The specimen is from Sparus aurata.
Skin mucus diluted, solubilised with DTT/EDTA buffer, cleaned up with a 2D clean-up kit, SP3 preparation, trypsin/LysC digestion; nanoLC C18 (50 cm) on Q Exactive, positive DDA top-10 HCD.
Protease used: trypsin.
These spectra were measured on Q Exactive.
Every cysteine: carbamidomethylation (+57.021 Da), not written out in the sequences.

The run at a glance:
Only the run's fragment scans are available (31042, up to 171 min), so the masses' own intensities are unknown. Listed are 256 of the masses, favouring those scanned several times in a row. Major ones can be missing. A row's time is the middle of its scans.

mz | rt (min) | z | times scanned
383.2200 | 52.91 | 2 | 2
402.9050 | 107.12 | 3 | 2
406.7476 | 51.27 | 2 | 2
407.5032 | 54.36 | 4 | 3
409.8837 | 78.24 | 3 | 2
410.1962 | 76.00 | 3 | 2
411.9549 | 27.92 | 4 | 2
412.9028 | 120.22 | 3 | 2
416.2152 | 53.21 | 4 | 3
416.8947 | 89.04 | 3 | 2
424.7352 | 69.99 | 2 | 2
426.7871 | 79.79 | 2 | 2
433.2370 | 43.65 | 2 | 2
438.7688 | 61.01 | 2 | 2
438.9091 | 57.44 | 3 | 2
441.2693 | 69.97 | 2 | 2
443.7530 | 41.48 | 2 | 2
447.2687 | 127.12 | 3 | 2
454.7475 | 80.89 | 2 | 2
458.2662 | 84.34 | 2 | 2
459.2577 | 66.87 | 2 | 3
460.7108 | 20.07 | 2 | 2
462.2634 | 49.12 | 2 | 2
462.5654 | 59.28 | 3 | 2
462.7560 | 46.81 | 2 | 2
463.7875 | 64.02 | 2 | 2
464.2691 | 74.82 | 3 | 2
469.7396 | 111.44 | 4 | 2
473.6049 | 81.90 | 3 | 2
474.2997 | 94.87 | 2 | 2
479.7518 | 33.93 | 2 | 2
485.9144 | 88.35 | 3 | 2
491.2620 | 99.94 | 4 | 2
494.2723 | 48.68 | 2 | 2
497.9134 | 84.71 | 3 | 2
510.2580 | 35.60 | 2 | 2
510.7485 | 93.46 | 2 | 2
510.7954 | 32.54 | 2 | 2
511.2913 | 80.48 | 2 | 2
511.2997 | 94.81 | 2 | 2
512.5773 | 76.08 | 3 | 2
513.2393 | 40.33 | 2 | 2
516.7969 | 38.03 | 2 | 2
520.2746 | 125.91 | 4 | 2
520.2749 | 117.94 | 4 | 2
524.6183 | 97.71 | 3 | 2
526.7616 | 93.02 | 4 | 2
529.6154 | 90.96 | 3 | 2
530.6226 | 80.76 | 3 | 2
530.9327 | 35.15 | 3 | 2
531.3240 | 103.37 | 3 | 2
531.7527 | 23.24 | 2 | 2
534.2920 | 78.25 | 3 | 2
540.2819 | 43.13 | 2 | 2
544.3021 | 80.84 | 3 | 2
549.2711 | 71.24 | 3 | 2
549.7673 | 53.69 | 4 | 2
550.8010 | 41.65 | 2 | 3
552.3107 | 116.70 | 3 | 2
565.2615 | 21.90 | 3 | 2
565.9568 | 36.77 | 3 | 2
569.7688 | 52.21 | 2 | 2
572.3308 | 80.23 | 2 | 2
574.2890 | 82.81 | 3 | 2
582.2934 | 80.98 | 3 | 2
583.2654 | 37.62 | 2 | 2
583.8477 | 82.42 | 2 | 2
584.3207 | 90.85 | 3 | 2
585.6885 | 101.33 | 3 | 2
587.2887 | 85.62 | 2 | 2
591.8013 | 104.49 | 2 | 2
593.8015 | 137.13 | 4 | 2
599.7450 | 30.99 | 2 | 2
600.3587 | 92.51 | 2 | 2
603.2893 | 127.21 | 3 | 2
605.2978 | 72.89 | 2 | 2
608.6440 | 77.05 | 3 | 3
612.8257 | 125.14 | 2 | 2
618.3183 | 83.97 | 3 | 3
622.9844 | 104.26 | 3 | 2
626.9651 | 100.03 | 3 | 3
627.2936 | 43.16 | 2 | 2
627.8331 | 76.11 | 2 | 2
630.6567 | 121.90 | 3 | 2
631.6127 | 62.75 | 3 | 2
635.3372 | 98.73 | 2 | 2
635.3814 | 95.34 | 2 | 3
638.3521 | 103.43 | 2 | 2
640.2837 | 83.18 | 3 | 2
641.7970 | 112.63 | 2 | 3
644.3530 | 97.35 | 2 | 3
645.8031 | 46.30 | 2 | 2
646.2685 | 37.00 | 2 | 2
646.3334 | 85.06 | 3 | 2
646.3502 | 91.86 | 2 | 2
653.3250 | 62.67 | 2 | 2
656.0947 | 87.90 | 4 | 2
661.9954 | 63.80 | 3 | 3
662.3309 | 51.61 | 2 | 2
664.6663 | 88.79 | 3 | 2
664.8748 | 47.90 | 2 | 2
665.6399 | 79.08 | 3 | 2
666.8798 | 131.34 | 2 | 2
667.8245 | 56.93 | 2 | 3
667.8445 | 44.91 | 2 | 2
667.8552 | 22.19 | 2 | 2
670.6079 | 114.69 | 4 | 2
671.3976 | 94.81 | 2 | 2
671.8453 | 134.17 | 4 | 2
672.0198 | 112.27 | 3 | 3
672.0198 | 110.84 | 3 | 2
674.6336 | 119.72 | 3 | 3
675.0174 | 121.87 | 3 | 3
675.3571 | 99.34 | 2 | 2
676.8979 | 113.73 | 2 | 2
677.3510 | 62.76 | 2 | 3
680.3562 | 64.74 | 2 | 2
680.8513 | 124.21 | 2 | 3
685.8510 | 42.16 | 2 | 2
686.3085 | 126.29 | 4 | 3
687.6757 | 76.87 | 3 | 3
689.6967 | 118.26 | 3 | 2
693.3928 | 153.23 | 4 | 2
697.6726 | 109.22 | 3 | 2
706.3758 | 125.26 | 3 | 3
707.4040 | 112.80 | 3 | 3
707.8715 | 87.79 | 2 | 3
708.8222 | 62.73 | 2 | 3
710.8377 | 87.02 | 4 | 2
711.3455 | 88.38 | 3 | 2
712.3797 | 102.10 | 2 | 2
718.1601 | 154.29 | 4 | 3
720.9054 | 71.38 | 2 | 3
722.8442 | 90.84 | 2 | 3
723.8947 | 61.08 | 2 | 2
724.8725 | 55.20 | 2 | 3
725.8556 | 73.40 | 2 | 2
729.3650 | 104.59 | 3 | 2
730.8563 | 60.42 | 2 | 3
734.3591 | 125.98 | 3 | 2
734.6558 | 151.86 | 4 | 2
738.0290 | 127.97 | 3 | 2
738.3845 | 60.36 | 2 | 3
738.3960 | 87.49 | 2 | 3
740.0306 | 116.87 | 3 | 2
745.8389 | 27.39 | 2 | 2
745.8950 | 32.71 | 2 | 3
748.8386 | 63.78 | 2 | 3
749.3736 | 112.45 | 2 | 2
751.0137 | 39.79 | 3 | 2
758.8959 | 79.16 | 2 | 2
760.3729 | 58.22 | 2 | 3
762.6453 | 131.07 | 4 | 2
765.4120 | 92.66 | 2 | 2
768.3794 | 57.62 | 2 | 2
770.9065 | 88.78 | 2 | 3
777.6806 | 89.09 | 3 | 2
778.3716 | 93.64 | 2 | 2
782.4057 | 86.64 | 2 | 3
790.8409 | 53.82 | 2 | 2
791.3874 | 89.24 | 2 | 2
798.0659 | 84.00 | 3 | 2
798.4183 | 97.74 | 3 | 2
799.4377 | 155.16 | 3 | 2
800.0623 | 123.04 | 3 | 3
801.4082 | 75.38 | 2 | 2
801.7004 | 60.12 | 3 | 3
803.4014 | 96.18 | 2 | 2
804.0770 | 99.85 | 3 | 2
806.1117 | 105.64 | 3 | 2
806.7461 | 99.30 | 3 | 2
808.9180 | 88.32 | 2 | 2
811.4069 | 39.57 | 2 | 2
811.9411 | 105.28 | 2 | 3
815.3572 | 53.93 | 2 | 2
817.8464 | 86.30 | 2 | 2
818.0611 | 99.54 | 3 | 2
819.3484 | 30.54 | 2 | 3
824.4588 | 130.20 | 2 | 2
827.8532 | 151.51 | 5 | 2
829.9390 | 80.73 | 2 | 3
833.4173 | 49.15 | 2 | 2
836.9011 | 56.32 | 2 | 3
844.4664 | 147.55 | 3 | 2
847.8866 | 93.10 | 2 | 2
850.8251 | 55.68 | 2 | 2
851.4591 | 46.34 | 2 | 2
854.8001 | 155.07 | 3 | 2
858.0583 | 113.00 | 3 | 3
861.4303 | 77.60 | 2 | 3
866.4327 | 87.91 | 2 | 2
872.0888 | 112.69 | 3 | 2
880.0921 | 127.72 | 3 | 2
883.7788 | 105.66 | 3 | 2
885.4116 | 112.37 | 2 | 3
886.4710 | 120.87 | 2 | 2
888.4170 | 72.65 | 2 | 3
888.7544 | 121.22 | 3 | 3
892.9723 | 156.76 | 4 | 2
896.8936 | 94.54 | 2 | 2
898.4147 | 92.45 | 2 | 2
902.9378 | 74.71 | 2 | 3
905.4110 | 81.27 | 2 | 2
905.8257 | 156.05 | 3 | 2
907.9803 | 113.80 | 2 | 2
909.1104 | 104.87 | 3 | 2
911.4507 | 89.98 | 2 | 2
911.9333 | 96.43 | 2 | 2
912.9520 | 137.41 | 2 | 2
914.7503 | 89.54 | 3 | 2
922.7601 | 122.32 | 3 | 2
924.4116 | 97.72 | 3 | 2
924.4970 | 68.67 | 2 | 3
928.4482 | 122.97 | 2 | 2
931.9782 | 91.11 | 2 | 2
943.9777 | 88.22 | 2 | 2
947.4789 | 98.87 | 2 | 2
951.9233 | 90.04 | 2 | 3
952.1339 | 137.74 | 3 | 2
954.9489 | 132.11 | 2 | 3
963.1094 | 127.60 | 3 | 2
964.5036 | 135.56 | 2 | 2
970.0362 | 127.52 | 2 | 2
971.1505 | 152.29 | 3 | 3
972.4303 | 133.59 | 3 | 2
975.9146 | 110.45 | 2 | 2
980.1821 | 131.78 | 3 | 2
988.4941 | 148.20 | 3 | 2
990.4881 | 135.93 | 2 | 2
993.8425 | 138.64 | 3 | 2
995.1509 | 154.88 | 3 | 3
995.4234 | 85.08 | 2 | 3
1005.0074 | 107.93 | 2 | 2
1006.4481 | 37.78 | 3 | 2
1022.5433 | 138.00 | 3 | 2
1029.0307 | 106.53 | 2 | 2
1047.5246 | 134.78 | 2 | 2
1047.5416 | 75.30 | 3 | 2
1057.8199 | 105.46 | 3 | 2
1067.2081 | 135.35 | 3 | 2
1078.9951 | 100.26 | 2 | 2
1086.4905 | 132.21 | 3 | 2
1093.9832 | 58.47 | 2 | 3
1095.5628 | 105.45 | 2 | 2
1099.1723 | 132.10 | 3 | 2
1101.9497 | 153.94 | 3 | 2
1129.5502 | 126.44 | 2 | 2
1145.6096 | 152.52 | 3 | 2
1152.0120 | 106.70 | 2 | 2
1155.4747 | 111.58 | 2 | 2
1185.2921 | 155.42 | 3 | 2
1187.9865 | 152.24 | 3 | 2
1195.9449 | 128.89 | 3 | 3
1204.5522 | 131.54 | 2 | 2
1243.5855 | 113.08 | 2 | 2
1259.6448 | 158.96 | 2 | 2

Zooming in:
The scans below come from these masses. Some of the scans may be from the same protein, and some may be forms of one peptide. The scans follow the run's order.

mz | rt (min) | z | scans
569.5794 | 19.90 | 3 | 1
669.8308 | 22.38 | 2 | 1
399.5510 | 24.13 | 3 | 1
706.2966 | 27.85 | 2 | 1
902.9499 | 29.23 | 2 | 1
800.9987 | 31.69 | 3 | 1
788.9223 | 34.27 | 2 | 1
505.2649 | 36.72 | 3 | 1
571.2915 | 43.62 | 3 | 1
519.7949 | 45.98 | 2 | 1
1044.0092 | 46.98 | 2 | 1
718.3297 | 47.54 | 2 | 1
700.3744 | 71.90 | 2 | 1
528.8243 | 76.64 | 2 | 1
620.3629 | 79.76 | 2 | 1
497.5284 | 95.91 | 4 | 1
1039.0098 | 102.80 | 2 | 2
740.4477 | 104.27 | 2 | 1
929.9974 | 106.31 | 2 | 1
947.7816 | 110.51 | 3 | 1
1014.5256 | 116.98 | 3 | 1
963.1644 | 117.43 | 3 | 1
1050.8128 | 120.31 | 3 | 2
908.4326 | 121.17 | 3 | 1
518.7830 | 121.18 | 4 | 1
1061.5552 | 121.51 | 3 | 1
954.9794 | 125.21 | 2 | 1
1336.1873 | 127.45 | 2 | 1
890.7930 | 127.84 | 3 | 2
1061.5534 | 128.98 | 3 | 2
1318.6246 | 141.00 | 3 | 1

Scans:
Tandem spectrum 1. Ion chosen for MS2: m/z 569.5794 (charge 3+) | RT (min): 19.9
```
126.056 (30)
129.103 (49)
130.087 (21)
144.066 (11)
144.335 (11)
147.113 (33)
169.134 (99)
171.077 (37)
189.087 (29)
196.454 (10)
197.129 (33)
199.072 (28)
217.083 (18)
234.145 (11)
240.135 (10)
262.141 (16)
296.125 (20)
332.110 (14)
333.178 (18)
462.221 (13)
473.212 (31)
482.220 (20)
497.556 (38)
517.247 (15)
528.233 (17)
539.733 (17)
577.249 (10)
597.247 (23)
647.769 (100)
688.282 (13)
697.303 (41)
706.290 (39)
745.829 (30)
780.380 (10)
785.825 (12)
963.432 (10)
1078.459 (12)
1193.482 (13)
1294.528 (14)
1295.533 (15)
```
Best candidate: ESPVTDDEKEDEADK - secure, 99%
Fragment annotation: 129.103 (y1-H2O), 130.087 (y1-NH3), 147.113 (y1), 169.134 (PV-CO internal), 189.087 (a2), 197.129 (PV internal), 199.072 (b2-H2O), 217.083 (b2), 262.141 (y2), 296.125 (b3-H2O), 332.110 (TDD internal), 333.178 (y3), 462.221 (y4), 473.212 (y8-H2O 2+), 482.220 (y8 2+), 497.556 (y13 3+), 528.233 (PVTDD internal), 539.733 (y9 2+), 577.249 (y5), 597.247 (y10 2+), 647.769 (y11 2+), 688.282 (y6-H2O), 697.303 (y12 2+), 706.290 (y6), 745.829 (y13 2+), 963.432 (y8), 1078.459 (y9), 1193.482 (y10), 1294.528 (y11), 1295.533 (y11 13C)

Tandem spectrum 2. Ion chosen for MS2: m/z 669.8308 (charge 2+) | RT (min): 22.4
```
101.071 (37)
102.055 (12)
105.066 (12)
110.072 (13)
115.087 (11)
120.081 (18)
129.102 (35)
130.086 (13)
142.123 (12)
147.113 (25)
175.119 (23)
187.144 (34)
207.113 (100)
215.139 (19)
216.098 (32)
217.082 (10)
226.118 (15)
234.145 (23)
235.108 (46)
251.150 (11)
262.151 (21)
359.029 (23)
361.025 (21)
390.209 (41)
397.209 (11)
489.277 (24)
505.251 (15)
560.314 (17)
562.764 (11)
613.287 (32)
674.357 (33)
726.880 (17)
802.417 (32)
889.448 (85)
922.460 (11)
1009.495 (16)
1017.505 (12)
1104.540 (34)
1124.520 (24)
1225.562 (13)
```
Best candidate: ITDSSSHTLYSK - secure, 99%
Fragment annotation: 110.072 (Imm-H), 129.102 (y1-H2O), 130.086 (y1-NH3), 147.113 (y1), 187.144 (a2), 215.139 (b2), 234.145 (y2), 397.209 (y3), 505.251 (y9 2+), 562.764 (y10 2+), 613.287 (y11 2+), 922.460 (y8), 1009.495 (y9), 1124.520 (y10), 1225.562 (y11)

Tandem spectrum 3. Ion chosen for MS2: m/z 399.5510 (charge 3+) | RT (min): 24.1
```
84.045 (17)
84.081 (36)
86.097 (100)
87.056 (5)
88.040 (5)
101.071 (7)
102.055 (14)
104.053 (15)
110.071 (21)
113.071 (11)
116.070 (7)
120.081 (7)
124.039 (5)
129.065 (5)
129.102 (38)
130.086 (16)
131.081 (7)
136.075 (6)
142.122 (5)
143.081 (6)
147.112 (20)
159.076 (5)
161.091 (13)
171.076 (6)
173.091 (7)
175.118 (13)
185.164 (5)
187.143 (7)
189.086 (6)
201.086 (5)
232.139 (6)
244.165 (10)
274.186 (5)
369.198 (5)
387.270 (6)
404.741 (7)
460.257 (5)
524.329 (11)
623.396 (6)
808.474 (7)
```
Best candidate: TSAEGQVHIVR - secure, 99%
Fragment annotation: 84.045 (Imm-E-H2O), 86.097 (Imm-L/I), 101.071 (Imm-Q), 102.055 (Imm-E), 110.071 (Imm-H), 131.081 (SA-CO internal), 159.076 (SA internal), 161.091 (a2), 171.076 (b2-H2O), 173.091 (AE-CO internal), 175.118 (y1), 189.086 (b2), 201.086 (AE internal), 274.186 (y2), 387.270 (y3), 404.741 (y7 2+), 460.257 (y8-H2O 2+), 524.329 (y4), 623.396 (y5), 808.474 (y7)

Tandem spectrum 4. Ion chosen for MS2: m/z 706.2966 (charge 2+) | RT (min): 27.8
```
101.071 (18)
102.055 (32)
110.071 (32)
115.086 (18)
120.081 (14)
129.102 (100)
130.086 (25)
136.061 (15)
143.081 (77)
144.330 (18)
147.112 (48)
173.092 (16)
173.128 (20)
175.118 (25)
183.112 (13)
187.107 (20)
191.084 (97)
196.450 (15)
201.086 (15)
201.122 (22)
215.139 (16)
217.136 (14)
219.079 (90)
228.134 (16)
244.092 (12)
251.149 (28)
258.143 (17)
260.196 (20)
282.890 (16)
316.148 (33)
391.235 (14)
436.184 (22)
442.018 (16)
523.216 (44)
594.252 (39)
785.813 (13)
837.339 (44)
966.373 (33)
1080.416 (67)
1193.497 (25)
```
Best candidate: SMLNEDQASCEK - secure, 99%
Fragment annotation: 101.071 (Imm-Q), 102.055 (Imm-E), 129.102 (y1-H2O), 130.086 (y1-NH3), 147.112 (y1), 191.084 (a2), 219.079 (b2), 228.134 (LN internal), 244.092 (NE internal), 258.143 (y2-H2O), 436.184 (y3), 523.216 (y4), 594.252 (y5), 837.339 (y7), 966.373 (y8), 1080.416 (y9), 1193.497 (y10)

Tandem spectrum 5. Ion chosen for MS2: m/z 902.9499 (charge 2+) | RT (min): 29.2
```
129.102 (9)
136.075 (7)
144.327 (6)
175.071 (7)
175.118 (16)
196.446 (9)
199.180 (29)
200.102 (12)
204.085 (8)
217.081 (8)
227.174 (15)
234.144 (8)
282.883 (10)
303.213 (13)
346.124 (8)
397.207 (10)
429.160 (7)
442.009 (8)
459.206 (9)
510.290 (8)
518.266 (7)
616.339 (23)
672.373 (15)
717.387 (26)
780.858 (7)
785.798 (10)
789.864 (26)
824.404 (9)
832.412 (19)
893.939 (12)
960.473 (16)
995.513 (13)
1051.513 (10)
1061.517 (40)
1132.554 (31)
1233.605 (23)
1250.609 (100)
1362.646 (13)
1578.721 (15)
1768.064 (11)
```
Best candidate: LITDETATQDTPSEKR - secure, 99%
Fragment annotation: 175.118 (y1), 199.180 (a2), 217.081 (TD internal), 227.174 (b2), 303.213 (y2), 346.124 (TDE internal), 459.206 (ITDE internal), 616.339 (y5), 717.387 (y6), 780.858 (y14-H2O 2+), 789.864 (y14 2+), 832.412 (y7), 893.939 (p-H2O 2+), 960.473 (y8), 1061.517 (y9), 1132.554 (y10), 1233.605 (y11), 1362.646 (y12), 1578.721 (y14)

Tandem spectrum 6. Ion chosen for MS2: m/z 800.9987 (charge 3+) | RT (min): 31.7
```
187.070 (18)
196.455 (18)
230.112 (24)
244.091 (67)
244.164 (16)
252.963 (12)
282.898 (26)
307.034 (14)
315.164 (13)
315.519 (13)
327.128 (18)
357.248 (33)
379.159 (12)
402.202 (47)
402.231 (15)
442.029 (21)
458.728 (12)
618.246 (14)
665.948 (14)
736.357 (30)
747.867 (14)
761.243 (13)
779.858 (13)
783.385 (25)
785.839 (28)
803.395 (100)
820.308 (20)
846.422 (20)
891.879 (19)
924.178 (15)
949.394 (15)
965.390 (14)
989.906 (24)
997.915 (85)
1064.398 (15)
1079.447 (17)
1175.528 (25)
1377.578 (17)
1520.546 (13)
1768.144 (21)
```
Best candidate: GGEYPDNYQSDGEGEPGSGSRDK - probable, 90%
Fragment annotation: 187.070 (GE internal), 244.091 (b3), 327.128 (PDN internal), 379.159 (YQS internal), 402.202 (y8 2+), 618.246 (PDNYQ internal), 803.395 (y8), 891.879 (y17 2+), 949.394 (y18 2+), 997.915 (y19 2+), 1079.447 (y20 2+), 1175.528 (y12), 1377.578 (y14)

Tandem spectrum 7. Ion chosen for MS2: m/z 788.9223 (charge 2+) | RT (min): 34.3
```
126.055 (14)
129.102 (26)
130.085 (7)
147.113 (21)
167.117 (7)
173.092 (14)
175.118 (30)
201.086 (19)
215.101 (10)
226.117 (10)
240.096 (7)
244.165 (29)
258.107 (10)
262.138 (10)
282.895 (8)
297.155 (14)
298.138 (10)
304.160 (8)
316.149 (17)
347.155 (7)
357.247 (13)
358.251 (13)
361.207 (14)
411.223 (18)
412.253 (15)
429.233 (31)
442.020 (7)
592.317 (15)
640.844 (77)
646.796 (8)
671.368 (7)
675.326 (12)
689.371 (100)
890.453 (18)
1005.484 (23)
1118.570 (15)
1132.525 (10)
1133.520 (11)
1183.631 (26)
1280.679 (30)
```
Best candidate: AGAPPPSGSAISTAPAPK - probable, 90%
Fragment annotation: 129.102 (y1-H2O), 130.085 (y1-NH3), 147.113 (y1), 173.092 (TA internal), 226.117 (GAP internal), 244.165 (y2), 297.155 (b4), 412.253 (y4), 592.317 (y13 2+), 640.844 (y14 2+), 671.368 (y7), 689.371 (y15 2+), 1183.631 (y13), 1280.679 (y14)

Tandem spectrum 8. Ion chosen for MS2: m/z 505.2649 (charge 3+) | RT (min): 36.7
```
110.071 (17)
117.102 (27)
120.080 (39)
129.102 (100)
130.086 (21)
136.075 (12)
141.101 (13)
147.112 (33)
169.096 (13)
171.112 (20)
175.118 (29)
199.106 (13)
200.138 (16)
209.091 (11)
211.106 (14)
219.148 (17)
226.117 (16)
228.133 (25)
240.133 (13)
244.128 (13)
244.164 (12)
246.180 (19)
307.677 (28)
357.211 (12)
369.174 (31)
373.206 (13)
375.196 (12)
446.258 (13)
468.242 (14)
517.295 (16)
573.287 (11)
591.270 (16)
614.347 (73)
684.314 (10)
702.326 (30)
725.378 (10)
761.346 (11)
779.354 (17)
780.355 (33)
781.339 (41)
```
Best candidate: DKLTDEPTPAAEVK - secure, 99%
Fragment annotation: 129.102 (y1-H2O), 130.086 (y1-NH3), 147.112 (y1), 226.117 (b2-H2O), 240.133 (PAA internal), 244.128 (b2), 246.180 (y2), 307.677 (y6 2+), 357.211 (b3), 369.174 (PAAE internal), 446.258 (y4), 468.242 (PAAEV internal), 517.295 (y5), 573.287 (b5), 614.347 (y6), 684.314 (b6-H2O), 702.326 (b6)

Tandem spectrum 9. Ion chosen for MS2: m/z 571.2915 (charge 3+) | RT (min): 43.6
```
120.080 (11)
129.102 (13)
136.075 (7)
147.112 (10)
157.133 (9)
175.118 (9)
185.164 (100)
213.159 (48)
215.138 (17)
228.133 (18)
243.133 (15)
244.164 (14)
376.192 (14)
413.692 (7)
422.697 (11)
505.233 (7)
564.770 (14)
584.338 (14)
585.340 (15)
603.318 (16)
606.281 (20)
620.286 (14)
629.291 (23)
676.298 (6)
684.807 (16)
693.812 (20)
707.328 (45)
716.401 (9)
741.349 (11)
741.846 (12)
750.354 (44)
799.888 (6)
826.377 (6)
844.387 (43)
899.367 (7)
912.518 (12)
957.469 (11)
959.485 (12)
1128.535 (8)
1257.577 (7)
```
Best candidate: IVLEEGNLHTTEGSGR - secure, 99%
Fragment annotation: 175.118 (y1), 185.164 (a2), 213.159 (b2), 215.138 (LE-CO internal), 228.133 (NL internal), 243.133 (LE internal), 376.192 (y4), 413.692 (y8-H2O 2+), 422.697 (y8 2+), 505.233 (y5), 564.770 (y11 2+), 606.281 (y6), 620.286 (y12-H2O 2+), 629.291 (y12 2+), 684.807 (y13-H2O 2+), 693.812 (y13 2+), 707.328 (y7), 741.349 (y14-H2O 2+), 741.846 (y14-NH3 2+), 750.354 (y14 2+), 799.888 (y15 2+), 826.377 (y8-H2O), 844.387 (y8), 957.469 (y9), 1128.535 (y11), 1257.577 (y12)

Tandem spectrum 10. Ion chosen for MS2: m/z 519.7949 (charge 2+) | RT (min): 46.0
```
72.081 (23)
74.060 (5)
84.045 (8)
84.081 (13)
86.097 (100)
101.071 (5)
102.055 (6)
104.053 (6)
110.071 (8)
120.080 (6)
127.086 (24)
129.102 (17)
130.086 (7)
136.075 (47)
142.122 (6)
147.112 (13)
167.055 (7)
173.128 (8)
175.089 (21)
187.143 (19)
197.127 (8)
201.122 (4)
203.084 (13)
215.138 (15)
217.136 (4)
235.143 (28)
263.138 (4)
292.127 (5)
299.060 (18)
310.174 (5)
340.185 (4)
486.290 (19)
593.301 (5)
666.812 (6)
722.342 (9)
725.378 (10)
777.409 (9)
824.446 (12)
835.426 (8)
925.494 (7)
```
Best candidate: ITVSQSIYK - secure, 99%
Fragment annotation: 72.081 (Imm-V), 74.060 (Imm-T), 84.045 (Imm-Q-NH3), 84.081 (Imm-K-NH3), 86.097 (Imm-L/I), 101.071 (Imm-Q), 129.102 (y1-H2O), 130.086 (y1-NH3), 136.075 (Imm-Y), 147.112 (y1), 173.128 (TV-CO internal), 187.143 (a2), 197.127 (b2-H2O), 201.122 (TV internal), 215.138 (b2), 310.174 (y2), 725.378 (y6), 824.446 (y7), 925.494 (y8)

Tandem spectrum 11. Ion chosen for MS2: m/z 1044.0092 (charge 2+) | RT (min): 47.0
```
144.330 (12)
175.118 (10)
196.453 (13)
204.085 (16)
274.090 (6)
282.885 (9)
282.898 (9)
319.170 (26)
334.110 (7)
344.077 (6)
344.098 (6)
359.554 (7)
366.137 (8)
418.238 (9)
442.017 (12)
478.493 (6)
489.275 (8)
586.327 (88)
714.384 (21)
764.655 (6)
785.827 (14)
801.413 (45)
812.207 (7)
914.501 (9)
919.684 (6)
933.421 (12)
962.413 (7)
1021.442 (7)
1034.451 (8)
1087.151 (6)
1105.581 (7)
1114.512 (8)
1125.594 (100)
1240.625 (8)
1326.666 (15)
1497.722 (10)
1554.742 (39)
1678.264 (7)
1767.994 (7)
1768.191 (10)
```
Best candidate: SSTGSLGGNSNPNISQPAVGSR - secure, 99%
Fragment annotation: 175.118 (y1), 319.170 (y3), 418.238 (y4), 489.275 (y5), 586.327 (y6), 714.384 (y7), 801.413 (y8), 914.501 (y9), 962.413 (b11), 1125.594 (y11), 1326.666 (y13), 1497.722 (y15), 1554.742 (y16)

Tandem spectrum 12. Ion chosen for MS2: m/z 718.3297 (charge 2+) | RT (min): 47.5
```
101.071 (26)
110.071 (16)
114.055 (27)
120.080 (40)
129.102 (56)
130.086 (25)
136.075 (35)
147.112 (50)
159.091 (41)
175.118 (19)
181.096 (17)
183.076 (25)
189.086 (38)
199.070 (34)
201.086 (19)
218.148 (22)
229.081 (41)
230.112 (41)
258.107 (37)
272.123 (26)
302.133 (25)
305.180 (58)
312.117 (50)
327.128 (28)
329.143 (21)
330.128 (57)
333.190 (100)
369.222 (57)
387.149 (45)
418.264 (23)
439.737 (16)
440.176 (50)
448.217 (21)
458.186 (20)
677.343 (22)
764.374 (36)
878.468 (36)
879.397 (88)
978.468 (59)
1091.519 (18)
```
Best candidate: not identified

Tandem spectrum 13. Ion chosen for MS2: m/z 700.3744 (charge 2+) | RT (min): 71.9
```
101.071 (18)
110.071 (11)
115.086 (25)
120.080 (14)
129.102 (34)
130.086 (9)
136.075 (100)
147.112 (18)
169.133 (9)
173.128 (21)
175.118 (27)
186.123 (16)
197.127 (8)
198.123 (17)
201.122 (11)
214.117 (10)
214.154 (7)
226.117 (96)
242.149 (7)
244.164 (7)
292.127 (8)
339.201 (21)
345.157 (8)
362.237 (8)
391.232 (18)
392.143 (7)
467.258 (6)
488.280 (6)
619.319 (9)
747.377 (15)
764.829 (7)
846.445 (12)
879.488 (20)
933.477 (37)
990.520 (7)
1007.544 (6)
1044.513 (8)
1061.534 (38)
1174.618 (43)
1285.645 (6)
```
Best candidate: PQIQSVQMAIER - secure, 99%
Fragment annotation: 101.071 (Imm-Q), 175.118 (y1), 198.123 (a2), 214.154 (QI-CO internal), 226.117 (b2), 242.149 (QI internal), 339.201 (b3), 467.258 (b4), 488.280 (y4), 619.319 (y5), 747.377 (y6), 846.445 (y7), 933.477 (y8), 1044.513 (y9-NH3), 1061.534 (y9), 1174.618 (y10), 1285.645 (y11-NH3)

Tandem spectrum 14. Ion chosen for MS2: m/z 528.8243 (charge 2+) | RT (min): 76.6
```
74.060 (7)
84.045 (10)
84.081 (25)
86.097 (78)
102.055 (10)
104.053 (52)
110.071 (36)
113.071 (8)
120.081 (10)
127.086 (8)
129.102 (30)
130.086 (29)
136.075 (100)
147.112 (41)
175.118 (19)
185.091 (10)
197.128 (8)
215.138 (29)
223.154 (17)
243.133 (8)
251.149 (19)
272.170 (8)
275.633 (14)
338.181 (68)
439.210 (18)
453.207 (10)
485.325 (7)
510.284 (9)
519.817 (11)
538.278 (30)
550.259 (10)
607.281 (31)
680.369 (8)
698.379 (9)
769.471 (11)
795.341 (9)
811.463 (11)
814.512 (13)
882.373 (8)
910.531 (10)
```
Best candidate: ELALRDLVK - secure, 99%
Fragment annotation: 84.045 (Imm-E-H2O), 84.081 (Imm-K-NH3), 86.097 (Imm-L/I), 102.055 (a1), 129.102 (y1-H2O), 130.086 (y1-NH3), 147.112 (y1), 215.138 (a2), 243.133 (b2), 519.817 (p-H2O 2+), 680.369 (b6-H2O), 698.379 (b6), 811.463 (b7), 814.512 (y7), 910.531 (b8)
Apparently also in the isolation window: HIGMVYSGMGPDYR, 3+, precursor 528.24. Ions: 175.118 (y1), 251.149 (b2), 338.181 (y2), 439.210 (b4), 453.207 (y3), 538.278 (b5), 550.259 (y4), 607.281 (y5), 795.341 (y7), 882.373 (y8)

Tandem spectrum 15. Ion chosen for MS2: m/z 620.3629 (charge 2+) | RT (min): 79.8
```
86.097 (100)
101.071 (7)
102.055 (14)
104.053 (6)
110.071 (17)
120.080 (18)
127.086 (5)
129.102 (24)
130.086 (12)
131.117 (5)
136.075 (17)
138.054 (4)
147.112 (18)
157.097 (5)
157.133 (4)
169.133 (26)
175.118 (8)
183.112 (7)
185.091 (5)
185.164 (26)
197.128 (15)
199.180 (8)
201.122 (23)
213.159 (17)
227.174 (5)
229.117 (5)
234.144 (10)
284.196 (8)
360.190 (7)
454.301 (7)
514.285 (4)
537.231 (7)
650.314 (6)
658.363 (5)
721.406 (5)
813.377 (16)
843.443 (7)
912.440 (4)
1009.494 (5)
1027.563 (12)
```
Best candidate: IVALNAHNFLK - secure, 99%
Fragment annotation: 86.097 (Imm-L/I), 110.071 (Imm-H), 120.080 (Imm-F), 129.102 (y1-H2O), 130.086 (y1-NH3), 147.112 (y1), 185.164 (a2), 213.159 (b2), 284.196 (b3), 514.285 (y9 2+), 658.363 (y5), 843.443 (y7), 1027.563 (y9)

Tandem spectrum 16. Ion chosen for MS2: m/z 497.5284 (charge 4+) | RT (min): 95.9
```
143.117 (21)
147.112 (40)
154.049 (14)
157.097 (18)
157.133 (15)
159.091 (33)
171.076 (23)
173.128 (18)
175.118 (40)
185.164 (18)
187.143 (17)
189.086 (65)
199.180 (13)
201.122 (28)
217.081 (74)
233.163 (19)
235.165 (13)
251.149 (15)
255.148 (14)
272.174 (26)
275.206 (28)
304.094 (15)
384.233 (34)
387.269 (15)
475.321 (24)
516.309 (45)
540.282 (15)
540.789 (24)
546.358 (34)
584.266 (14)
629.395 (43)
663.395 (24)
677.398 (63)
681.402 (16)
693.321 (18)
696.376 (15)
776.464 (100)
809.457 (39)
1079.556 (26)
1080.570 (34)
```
Best candidate: LNRLPSAGVGDMVMATVKK - secure, 99%
Fragment annotation: 147.112 (y1), 157.097 (GV internal), 173.128 (TV-CO internal), 201.122 (TV internal), 275.206 (y2), 304.094 (GDM internal), 384.233 (b3), 475.321 (y4), 540.282 (y10 2+), 540.789 (b11 2+), 546.358 (y5), 663.395 (b6-H2O), 677.398 (y6), 681.402 (b6), 776.464 (y7), 809.457 (b8), 1079.556 (y10), 1080.570 (b11)

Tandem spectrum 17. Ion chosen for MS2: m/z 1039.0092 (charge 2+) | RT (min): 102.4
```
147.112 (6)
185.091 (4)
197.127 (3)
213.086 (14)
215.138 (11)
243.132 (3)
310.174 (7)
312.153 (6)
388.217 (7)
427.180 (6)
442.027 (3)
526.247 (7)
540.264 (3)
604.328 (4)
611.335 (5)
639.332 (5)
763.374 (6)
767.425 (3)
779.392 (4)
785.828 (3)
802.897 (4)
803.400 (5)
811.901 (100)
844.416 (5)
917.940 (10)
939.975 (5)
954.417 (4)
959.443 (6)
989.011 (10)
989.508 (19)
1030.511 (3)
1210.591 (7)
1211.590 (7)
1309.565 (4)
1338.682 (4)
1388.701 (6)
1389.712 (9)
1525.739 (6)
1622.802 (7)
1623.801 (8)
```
Best candidate: EIPDPPQELVDKYNEYK - probable, 90%
Fragment annotation: 147.112 (y1), 185.091 (PD-CO internal), 213.086 (PD internal), 215.138 (a2), 243.132 (b2), 310.174 (y2), 763.374 (y12 2+), 802.897 (y13-H2O 2+), 803.400 (y13-H2O 2+ 13C), 811.901 (y13 2+), 844.416 (y6), 917.940 (y15 2+), 959.443 (y7), 1525.739 (y12), 1622.802 (y13), 1623.801 (y13 13C)

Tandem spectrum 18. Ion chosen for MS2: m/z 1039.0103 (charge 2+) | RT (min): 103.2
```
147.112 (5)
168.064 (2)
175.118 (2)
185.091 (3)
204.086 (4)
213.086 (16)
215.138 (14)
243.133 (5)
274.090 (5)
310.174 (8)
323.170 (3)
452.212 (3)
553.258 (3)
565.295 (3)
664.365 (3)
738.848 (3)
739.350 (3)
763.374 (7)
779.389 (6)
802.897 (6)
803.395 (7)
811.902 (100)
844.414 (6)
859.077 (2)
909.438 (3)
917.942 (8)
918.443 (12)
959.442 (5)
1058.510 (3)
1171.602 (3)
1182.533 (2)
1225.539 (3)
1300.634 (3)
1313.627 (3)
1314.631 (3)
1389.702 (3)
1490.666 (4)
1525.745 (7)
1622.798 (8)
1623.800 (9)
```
Same precursor as scan 17. Recurring here: scan 17's y2, y6, y7, y12, y12 2+, y13, y13 2+ and y15 2+.
Best candidate: EIPDPPQELVDKYNEYK - secure, 99%
Fragment annotation: 147.112 (y1), 185.091 (PD-CO internal), 213.086 (PD internal), 215.138 (a2), 243.133 (b2), 310.174 (y2), 323.170 (PPQ internal), 452.212 (PPQE internal), 553.258 (y4), 565.295 (PPQEL internal), 664.365 (PPQELV internal), 763.374 (y12 2+), 802.897 (y13-H2O 2+), 803.395 (y13-NH3 2+), 811.902 (y13 2+), 844.414 (y6), 917.942 (y15 2+), 918.443 (y15 2+ 13C), 959.442 (y7), 1058.510 (y8), 1171.602 (y9), 1300.634 (y10), 1525.745 (y12), 1622.798 (y13), 1623.800 (y13 13C)

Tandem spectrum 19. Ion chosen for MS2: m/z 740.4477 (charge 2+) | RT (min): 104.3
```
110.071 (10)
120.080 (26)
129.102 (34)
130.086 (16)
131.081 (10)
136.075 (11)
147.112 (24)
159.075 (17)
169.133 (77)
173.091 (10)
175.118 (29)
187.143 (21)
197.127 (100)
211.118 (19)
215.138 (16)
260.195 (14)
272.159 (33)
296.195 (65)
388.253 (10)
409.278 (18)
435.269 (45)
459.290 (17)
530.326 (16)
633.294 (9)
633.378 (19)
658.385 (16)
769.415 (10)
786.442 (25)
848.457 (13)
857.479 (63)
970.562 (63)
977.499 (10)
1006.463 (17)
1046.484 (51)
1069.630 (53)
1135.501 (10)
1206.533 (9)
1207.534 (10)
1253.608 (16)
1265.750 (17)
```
Best candidate: LTPVVLAQQAAQLK - secure, 99%
Fragment annotation: 129.102 (y1-H2O), 130.086 (y1-NH3), 147.112 (y1), 187.143 (a2), 197.127 (b2-H2O), 215.138 (b2), 260.195 (y2), 296.195 (PVV internal), 388.253 (y3), 409.278 (PVVL internal), 459.290 (y4), 530.326 (y5), 633.378 (y12 2+), 658.385 (y6), 769.415 (y7-NH3), 786.442 (y7), 857.479 (y8), 970.562 (y9), 1069.630 (y10), 1265.750 (y12)
Apparently also in the isolation window: ARFEELNADLFR, 2+, precursor 740.88. Ions: 175.118 (y1), 435.269 (y3), 633.294 (b5), 848.457 (y7), 977.499 (y8), 1046.484 (b9), 1253.608 (y10)

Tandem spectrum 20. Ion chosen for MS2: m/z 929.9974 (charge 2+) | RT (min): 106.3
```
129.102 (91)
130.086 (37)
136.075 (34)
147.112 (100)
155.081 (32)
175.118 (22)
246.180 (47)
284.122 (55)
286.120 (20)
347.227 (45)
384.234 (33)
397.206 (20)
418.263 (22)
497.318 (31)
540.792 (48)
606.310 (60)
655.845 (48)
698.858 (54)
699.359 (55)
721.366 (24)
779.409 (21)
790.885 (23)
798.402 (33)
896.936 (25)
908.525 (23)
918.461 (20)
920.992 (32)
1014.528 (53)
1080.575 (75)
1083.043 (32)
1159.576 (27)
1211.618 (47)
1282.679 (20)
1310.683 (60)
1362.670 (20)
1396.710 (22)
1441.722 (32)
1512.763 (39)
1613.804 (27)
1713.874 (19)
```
Relative to scan 16, the neutral mass is about 128.10 Da lighter. The peaks in common include scan 16's b3, b11, b11 2+ and y1. Moved by the same mass: scan 16's y5 to 418.263 (y4 here).
Best candidate: LNRLPSAGVGDMVMATVK - secure, 99%
Fragment annotation: 129.102 (y1-H2O), 130.086 (y1-NH3), 147.112 (y1), 246.180 (y2), 347.227 (y3), 384.234 (b3), 418.263 (y4), 497.318 (b4), 540.792 (b11 2+), 606.310 (b12 2+), 655.845 (b13 2+), 721.366 (b14 2+), 779.409 (y7), 798.402 (b16-H2O 2+), 908.525 (b9), 920.992 (p-H2O 2+), 1080.575 (b11), 1211.618 (b12), 1310.683 (b13), 1362.670 (y14), 1441.722 (b14), 1512.763 (b15), 1613.804 (b16)

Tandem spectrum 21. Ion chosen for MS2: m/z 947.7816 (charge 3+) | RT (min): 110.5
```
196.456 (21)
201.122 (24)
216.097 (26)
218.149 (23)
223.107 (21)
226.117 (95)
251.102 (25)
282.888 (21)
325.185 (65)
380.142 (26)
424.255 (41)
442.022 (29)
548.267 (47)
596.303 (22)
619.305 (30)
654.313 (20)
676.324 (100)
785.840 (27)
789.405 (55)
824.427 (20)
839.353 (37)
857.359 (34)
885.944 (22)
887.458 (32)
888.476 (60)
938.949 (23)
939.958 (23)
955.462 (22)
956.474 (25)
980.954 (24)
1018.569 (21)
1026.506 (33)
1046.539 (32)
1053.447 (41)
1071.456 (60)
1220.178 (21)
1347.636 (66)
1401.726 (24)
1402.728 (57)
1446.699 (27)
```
Best candidate: DVPESENNSVPQVVGDESAVLGASQDAK - probable, 90%
Fragment annotation: 201.122 (y2-NH3), 216.097 (SQ internal), 218.149 (y2), 226.117 (PQ internal), 325.185 (VPQ internal), 424.255 (VPQV internal), 548.267 (y5), 596.303 (PQVVGD internal), 619.305 (y6), 676.324 (y7), 789.405 (y8), 885.944 (y18 2+), 888.476 (y9), 1046.539 (y11), 1053.447 (b10-H2O), 1071.456 (b10), 1347.636 (y14), 1446.699 (y15)

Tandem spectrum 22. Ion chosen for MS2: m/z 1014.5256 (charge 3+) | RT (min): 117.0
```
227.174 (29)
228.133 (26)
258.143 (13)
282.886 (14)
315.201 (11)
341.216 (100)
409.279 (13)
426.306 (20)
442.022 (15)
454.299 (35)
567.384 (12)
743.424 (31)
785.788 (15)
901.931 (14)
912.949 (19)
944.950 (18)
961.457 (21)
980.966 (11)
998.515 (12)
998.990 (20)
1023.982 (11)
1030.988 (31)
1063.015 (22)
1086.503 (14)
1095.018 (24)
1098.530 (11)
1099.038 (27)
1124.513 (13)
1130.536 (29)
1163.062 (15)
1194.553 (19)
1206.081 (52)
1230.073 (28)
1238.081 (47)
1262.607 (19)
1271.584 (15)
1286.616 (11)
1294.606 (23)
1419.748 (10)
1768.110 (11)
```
Best candidate: LLNLLSQAQTASGPM[Oxidation]VEQASQDGRGQAVR - probable, 90%
Fragment annotation: 227.174 (b2), 228.133 (LN internal), 341.216 (b3), 426.306 (a4), 454.299 (b4), 567.384 (b5), 743.424 (y7), 912.949 (y18-CH4SO 2+), 944.950 (y18 2+), 998.990 (y20-CH4SO 2+), 1030.988 (y20 2+), 1063.015 (y21-CH4SO 2+), 1086.503 (y21-NH3 2+), 1095.018 (y21 2+), 1098.530 (y22-CH4SO 2+), 1099.038 (y22-CH4SO 2+ 13C), 1130.536 (y22 2+), 1194.553 (y23 2+), 1206.081 (y24-CH4SO 2+), 1238.081 (y24 2+)

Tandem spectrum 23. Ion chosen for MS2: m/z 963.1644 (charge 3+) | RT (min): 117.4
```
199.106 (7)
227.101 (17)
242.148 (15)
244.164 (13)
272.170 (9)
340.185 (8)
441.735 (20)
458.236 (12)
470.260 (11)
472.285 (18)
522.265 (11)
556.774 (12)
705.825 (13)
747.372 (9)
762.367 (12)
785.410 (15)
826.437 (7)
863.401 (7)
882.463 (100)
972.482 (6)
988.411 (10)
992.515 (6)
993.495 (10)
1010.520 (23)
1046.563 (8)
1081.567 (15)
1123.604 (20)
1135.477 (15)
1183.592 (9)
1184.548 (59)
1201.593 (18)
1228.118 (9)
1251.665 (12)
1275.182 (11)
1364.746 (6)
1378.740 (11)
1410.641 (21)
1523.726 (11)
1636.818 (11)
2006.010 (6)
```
Best candidate: LRQALEDEGGDPEIIQIQPPTDSLPR - probable, 90%
Fragment annotation: 199.106 (PT internal), 227.101 (PE internal), 242.148 (IQ internal), 272.170 (y2), 340.185 (PEI internal), 441.735 (y8 2+), 472.285 (y4), 705.825 (b13 2+), 762.367 (b14 2+), 785.410 (y7), 826.437 (b7), 882.463 (y8), 992.515 (y9-H2O), 993.495 (y9-NH3), 1010.520 (y9), 1123.604 (y10), 1184.548 (b11), 1201.593 (y22-NH3 2+), 1251.665 (y11), 1364.746 (y12), 1410.641 (b13), 1523.726 (b14), 1636.818 (b15), 2006.010 (b18)

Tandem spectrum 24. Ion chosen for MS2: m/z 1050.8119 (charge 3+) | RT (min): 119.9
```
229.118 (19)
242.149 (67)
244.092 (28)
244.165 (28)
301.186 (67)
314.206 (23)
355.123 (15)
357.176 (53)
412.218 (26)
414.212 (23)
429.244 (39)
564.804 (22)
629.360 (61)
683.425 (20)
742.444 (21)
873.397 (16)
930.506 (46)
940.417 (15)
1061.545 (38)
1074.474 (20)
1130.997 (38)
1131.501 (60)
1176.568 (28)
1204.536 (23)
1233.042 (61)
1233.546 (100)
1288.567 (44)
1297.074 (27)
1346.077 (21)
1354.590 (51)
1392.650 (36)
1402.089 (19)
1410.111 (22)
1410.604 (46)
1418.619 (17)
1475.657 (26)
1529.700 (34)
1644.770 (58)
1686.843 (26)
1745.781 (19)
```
Best candidate: unidentified

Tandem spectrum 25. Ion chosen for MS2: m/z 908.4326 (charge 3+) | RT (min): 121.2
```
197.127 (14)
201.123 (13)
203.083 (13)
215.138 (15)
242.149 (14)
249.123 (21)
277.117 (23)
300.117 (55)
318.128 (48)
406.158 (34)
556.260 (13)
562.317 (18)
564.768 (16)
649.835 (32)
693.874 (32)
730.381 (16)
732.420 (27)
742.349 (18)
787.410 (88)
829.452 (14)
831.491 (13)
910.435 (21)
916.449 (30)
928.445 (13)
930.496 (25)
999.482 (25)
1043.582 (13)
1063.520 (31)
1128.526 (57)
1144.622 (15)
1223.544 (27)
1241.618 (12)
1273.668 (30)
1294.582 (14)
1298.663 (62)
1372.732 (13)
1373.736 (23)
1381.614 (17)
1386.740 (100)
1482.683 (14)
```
Best candidate: AYHEQLSVAEITSACFEPANQMVK - probable, 90%
Fragment annotation: 556.260 (b10-NH3 2+), 564.768 (b10 2+), 742.349 (b6), 787.410 (y7), 910.435 (b8-H2O), 916.449 (y8), 928.445 (b8), 999.482 (b9), 1063.520 (y9), 1128.526 (b10), 1223.544 (y10), 1241.618 (b11), 1294.582 (y11), 1381.614 (y12), 1482.683 (y13)
Apparently also in the isolation window: STELPTDELVAVSSQIK, 2+, precursor 908.98. Ions: 318.128 (b3), 562.317 (y5), 732.420 (y7), 831.491 (y8), 1386.740 (y13)

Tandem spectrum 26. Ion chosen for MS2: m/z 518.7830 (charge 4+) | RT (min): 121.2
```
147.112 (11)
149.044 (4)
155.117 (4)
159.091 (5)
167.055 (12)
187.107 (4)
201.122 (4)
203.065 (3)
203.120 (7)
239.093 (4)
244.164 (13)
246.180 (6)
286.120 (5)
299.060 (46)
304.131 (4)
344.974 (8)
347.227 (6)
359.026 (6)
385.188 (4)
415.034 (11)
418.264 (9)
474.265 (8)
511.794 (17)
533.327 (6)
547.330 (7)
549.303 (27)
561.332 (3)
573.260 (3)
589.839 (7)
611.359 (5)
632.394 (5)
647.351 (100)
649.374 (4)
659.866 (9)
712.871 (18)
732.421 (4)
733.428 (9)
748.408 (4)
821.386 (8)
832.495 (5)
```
Compared with scan 20, the neutral mass is about 213.12 Da heavier. The peaks in common include that scan's y1, y2, y3 and y4. Moved by the same mass, divided by the ion's charge: that scan's b11 2+ to 647.351 (b13 2+ here), b12 2+ to 712.871 (b14 2+ here).
Best candidate: GRLNRLPSAGVGDMVMATVK - secure, 99%
Fragment annotation: 147.112 (y1), 201.122 (y4-NH3 2+), 246.180 (y2), 286.120 (MAT-H2O internal), 304.131 (MAT internal), 347.227 (y3), 418.264 (y4), 511.794 (b10 2+), 549.303 (y5), 561.332 (b11 2+), 589.839 (b12 2+), 647.351 (b13 2+), 712.871 (b14 2+)

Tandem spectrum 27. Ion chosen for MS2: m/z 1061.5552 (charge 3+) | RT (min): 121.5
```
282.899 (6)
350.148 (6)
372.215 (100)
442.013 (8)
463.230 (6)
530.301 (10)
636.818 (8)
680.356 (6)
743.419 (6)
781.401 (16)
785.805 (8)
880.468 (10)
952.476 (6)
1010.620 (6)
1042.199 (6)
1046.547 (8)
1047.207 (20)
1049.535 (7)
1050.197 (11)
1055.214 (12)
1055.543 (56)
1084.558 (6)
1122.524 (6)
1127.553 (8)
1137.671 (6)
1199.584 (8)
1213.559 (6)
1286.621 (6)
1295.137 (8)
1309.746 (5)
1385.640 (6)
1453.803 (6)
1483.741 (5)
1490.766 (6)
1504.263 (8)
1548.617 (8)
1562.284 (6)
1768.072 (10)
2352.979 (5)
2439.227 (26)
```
Best candidate: RLLNLLSQAQTASGPMVEQASQDGRGQAVR isolated at M+1 - probable, 90%
Fragment annotation: 372.215 (y7 2+), 530.301 (y5), 636.818 (y12 2+), 743.419 (y7), 1046.547 (b20-NH3 2+), 1055.214 (p-H2O 3+), 1055.543 (p-NH3 3+), 1122.524 (y22 2+), 1127.553 (y11-NH3), 1137.671 (b10), 1286.621 (y25 2+), 1309.746 (b12), 1453.803 (b14), 1504.263 (b29 2+), 2439.227 (b23)

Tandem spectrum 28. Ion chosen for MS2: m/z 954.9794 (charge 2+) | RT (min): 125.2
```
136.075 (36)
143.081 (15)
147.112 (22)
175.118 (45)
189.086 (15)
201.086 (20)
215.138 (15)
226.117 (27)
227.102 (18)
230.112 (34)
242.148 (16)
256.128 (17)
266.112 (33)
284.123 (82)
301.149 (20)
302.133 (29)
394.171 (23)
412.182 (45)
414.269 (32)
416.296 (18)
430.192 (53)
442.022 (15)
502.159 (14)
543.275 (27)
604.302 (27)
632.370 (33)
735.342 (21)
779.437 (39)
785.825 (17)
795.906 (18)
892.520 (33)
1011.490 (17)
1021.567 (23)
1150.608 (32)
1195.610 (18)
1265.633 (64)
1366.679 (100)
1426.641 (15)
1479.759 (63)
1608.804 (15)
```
Best candidate: [Acetyl]-ASTQLTDEELFSELKR - secure, 99%
Fragment annotation: 175.118 (y1), 189.086 (ST internal), 201.086 (b2), 215.138 (LT internal), 230.112 (TQ internal), 242.148 (QL internal), 284.123 (b3-H2O), 302.133 (b3), 412.182 (b4-H2O), 416.296 (y3), 430.192 (b4), 543.275 (b5), 632.370 (y5), 779.437 (y6), 795.906 (y13-NH3 2+), 892.520 (y7), 1021.567 (y8), 1150.608 (y9), 1265.633 (y10), 1366.679 (y11), 1479.759 (y12)

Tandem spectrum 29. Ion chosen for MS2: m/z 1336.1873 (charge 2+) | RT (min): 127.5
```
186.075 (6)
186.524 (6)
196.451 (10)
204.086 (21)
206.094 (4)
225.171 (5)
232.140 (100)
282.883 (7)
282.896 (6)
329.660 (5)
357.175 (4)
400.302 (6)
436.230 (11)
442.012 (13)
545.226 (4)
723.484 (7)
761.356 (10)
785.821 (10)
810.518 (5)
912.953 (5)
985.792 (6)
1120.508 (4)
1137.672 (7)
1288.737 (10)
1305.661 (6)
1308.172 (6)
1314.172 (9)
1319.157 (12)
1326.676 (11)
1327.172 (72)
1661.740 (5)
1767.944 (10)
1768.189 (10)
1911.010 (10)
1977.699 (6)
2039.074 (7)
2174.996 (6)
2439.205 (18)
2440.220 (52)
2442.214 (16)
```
Best candidate: RLLNLLSQAQTASGPMVEQASQDGR isolated at M+1 - probable, 90%
Fragment annotation: 232.140 (y2), 357.175 (VEQ internal), 545.226 (y5-NH3), 723.484 (b6), 761.356 (y7), 810.518 (b7), 1120.508 (y10), 1137.672 (b10), 1326.676 (p-H2O 2+), 1327.172 (p-NH3 2+), 1661.740 (y16), 2439.205 (b23), 2440.220 (b23 13C)

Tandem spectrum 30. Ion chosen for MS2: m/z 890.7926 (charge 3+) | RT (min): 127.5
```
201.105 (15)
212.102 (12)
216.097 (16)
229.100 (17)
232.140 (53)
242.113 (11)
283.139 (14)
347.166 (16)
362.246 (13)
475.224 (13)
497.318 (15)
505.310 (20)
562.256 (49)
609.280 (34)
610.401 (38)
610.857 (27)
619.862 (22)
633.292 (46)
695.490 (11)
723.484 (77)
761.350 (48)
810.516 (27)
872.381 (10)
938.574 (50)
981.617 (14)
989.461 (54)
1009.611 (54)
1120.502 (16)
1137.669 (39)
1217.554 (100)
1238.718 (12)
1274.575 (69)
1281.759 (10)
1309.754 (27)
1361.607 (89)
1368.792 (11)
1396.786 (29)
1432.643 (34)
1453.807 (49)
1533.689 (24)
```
Best candidate: RLLNLLSQAQTASGPMVEQASQDGR - secure, 99%
Fragment annotation: 201.105 (PM-CO internal), 216.097 (SQ internal), 229.100 (PM internal), 232.140 (y2), 242.113 (SGP internal), 347.166 (y3), 362.246 (b6 2+), 475.224 (y4), 497.318 (b4), 505.310 (b9 2+), 562.256 (y5), 609.280 (y11 2+), 610.401 (b5), 610.857 (b11-H2O 2+), 619.862 (b11 2+), 633.292 (y6), 695.490 (a6), 723.484 (b6), 761.350 (y7), 810.516 (b7), 872.381 (y8-H2O), 938.574 (b8), 981.617 (a9), 989.461 (y9), 1009.611 (b9), 1120.502 (y10), 1137.669 (b10), 1217.554 (y11), 1238.718 (b11), 1274.575 (y12), 1281.759 (a12), 1309.754 (b12), 1361.607 (y13), 1368.792 (a13), 1396.786 (b13), 1432.643 (y14), 1453.807 (b14), 1533.689 (y15)

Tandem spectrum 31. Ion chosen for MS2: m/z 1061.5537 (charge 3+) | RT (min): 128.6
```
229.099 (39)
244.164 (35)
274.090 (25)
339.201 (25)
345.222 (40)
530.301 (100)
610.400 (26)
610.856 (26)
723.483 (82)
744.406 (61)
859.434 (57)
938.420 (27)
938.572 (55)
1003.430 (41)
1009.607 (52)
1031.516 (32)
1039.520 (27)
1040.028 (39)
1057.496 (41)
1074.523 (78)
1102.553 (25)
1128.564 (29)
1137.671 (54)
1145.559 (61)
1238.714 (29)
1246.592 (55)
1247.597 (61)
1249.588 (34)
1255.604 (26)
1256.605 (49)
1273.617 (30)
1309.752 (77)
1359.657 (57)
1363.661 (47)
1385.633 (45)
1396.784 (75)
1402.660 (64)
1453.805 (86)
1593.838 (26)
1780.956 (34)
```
Relative to scan 30, this peptide measures about 512.28 Da heavier. The peaks in common include that scan's b6, b8, b9, b10, b11, b12, b13 and b14. Shifted by that mass: that scan's y2 to 744.406 (y7 here), y3 to 859.434 (y8 here), y5 to 1074.523 (y10 here), y6 to 1145.559 (y11 here), y7 to 1273.617 (y12 here).
Best candidate: RLLNLLSQAQTASGPMVEQASQDGR[Deamidated]GQAVR - probable, 90%
Fragment annotation: 229.099 (PM internal), 345.222 (y3), 530.301 (y5), 610.400 (b5), 610.856 (b11-H2O 2+), 723.483 (b6), 744.406 (y7), 859.434 (y8), 938.572 (b8), 1009.607 (b9), 1057.496 (y10-NH3), 1074.523 (y10), 1137.671 (b10), 1145.559 (y11), 1238.714 (b11), 1255.604 (y12-H2O), 1273.617 (y12), 1309.752 (b12), 1385.633 (y13-NH3), 1396.784 (b13), 1402.660 (y13), 1453.805 (b14), 1780.956 (b17)

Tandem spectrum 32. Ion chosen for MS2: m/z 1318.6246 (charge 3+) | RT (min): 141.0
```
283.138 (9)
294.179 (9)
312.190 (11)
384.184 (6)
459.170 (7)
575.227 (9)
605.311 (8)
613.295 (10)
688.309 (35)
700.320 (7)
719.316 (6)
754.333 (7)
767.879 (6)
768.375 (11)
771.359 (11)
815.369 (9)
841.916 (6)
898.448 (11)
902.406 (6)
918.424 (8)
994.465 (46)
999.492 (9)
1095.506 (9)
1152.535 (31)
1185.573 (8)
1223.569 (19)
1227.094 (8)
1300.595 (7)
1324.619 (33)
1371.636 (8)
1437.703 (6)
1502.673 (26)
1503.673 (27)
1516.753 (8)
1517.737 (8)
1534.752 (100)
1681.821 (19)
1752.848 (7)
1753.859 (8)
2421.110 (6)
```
Best candidate: TKDDDIPLTWDAMPANTTSQAFPITAGTPEYTEVEK - secure, 99%
Fragment annotation: 283.138 (PAN internal), 294.179 (PLT-H2O internal), 312.190 (PLT internal), 384.184 (b7-H2O 2+), 459.170 (DDDI internal), 575.227 (b5), 605.311 (y5), 613.295 (PLTWD internal), 688.309 (b6), 719.316 (PEYTEV internal), 767.879 (y14 2+), 768.375 (y6), 898.448 (b8), 994.465 (y8), 999.492 (b9), 1095.506 (y9), 1152.535 (y10), 1185.573 (b10), 1223.569 (y11), 1300.595 (b11), 1324.619 (y12), 1371.636 (b12), 1437.703 (y13), 1502.673 (b13), 1503.673 (b13 13C), 1516.753 (y14-H2O), 1517.737 (y14-NH3), 1534.752 (y14), 1681.821 (y15), 1752.848 (y16), 1753.859 (y16 13C)

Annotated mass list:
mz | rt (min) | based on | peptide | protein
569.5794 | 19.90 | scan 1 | ESPVTDDEKEDEADK | fam83ha
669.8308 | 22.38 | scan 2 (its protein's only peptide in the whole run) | ITDSSSHTLYSK | TMED10 (rests on one peptide)
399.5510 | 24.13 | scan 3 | TSAEGQVHIVR | SYNE3
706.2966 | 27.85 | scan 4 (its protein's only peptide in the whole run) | SMLNEDQASCEK | ppm1j (rests on one peptide)
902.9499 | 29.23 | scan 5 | LITDETATQDTPSEKR | parp14rs1
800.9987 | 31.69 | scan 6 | GGEYPDNYQSDGEGEPGSGSRDK | YBX1
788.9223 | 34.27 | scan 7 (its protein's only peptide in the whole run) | AGAPPPSGSAISTAPAPK | srpk1a (rests on one peptide)
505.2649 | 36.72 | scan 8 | DKLTDEPTPAAEVK | parp14rs1
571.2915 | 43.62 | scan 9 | IVLEEGNLHTTEGSGR | DPYSL2
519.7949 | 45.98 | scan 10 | ITVSQSIYK | parp14rs1
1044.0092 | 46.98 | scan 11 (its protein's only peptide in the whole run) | SSTGSLGGNSNPNISQPAVGSR | BABAM1 (rests on one peptide)
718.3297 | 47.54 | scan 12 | unassigned | -
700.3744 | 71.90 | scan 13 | PQIQSVQMAIER | SNU13
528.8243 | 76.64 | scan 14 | ELALRDLVK | Amine oxidase (A0A671U7Z9)
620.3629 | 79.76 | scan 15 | IVALNAHNFLK | FBL
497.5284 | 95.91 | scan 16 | LNRLPSAGVGDMVMATVKK | RPL23
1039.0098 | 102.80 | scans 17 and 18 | EIPDPPQELVDKYNEYK | apoa2
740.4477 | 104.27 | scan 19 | LTPVVLAQQAAQLK | DCTN2
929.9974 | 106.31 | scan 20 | LNRLPSAGVGDMVMATVK | RPL23
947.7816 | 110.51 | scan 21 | DVPESENNSVPQVVGDESAVLGASQDAK | fam83ha
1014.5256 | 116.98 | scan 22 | LLNLLSQAQTASGPM[Oxidation]VEQASQDGRGQAVR | apoa2
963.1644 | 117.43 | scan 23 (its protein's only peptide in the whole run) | LRQALEDEGGDPEIIQIQPPTDSLPR | SLTM (rests on one peptide)
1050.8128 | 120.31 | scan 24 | unassigned | -
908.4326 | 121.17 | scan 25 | AYHEQLSVAEITSACFEPANQMVK | tuba5
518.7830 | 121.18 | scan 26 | GRLNRLPSAGVGDMVMATVK | RPL23
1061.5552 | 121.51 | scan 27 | RLLNLLSQAQTASGPMVEQASQDGRGQAVR isolated at M+1 | apoa2
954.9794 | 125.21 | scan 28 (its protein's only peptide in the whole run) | [Acetyl]-ASTQLTDEELFSELKR | LEMD3 (rests on one peptide)
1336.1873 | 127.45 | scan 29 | RLLNLLSQAQTASGPMVEQASQDGR isolated at M+1 | apoa2
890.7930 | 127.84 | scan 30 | RLLNLLSQAQTASGPMVEQASQDGR | apoa2
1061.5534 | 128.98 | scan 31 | RLLNLLSQAQTASGPMVEQASQDGR[Deamidated]GQAVR | apoa2
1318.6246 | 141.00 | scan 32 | TKDDDIPLTWDAMPANTTSQAFPITAGTPEYTEVEK | parp14rs1

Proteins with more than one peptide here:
- Scans 1 and 21: 2 peptides of Protein FAM83H-like (fam83ha, A0A671XJY7). These scans cover residues 1184-1211 and 1505-1519 of its 1568 residues.
- Scans 5, 8, 10 and 32: 4 peptides of Poly [ADP-ribose] polymerase (parp14rs1, A0A671VZ19). These scans cover residues 84-99, 110-123, 461-469 and 1584-1619 of its 1783 residues.
- Scans 16, 20 and 26: 3 peptides of Large ribosomal subunit protein uL14 (RPL23, A0A671UMH9). These scans cover residues 51-71 of its 144 residues.
- Scans 17, 18, 22, 27, 29, 30 and 31: 4 peptides of Apolipoprotein A-II (apoa2, A0A671WM58). These scans cover residues 54-70 and 76-105 of its 176 residues.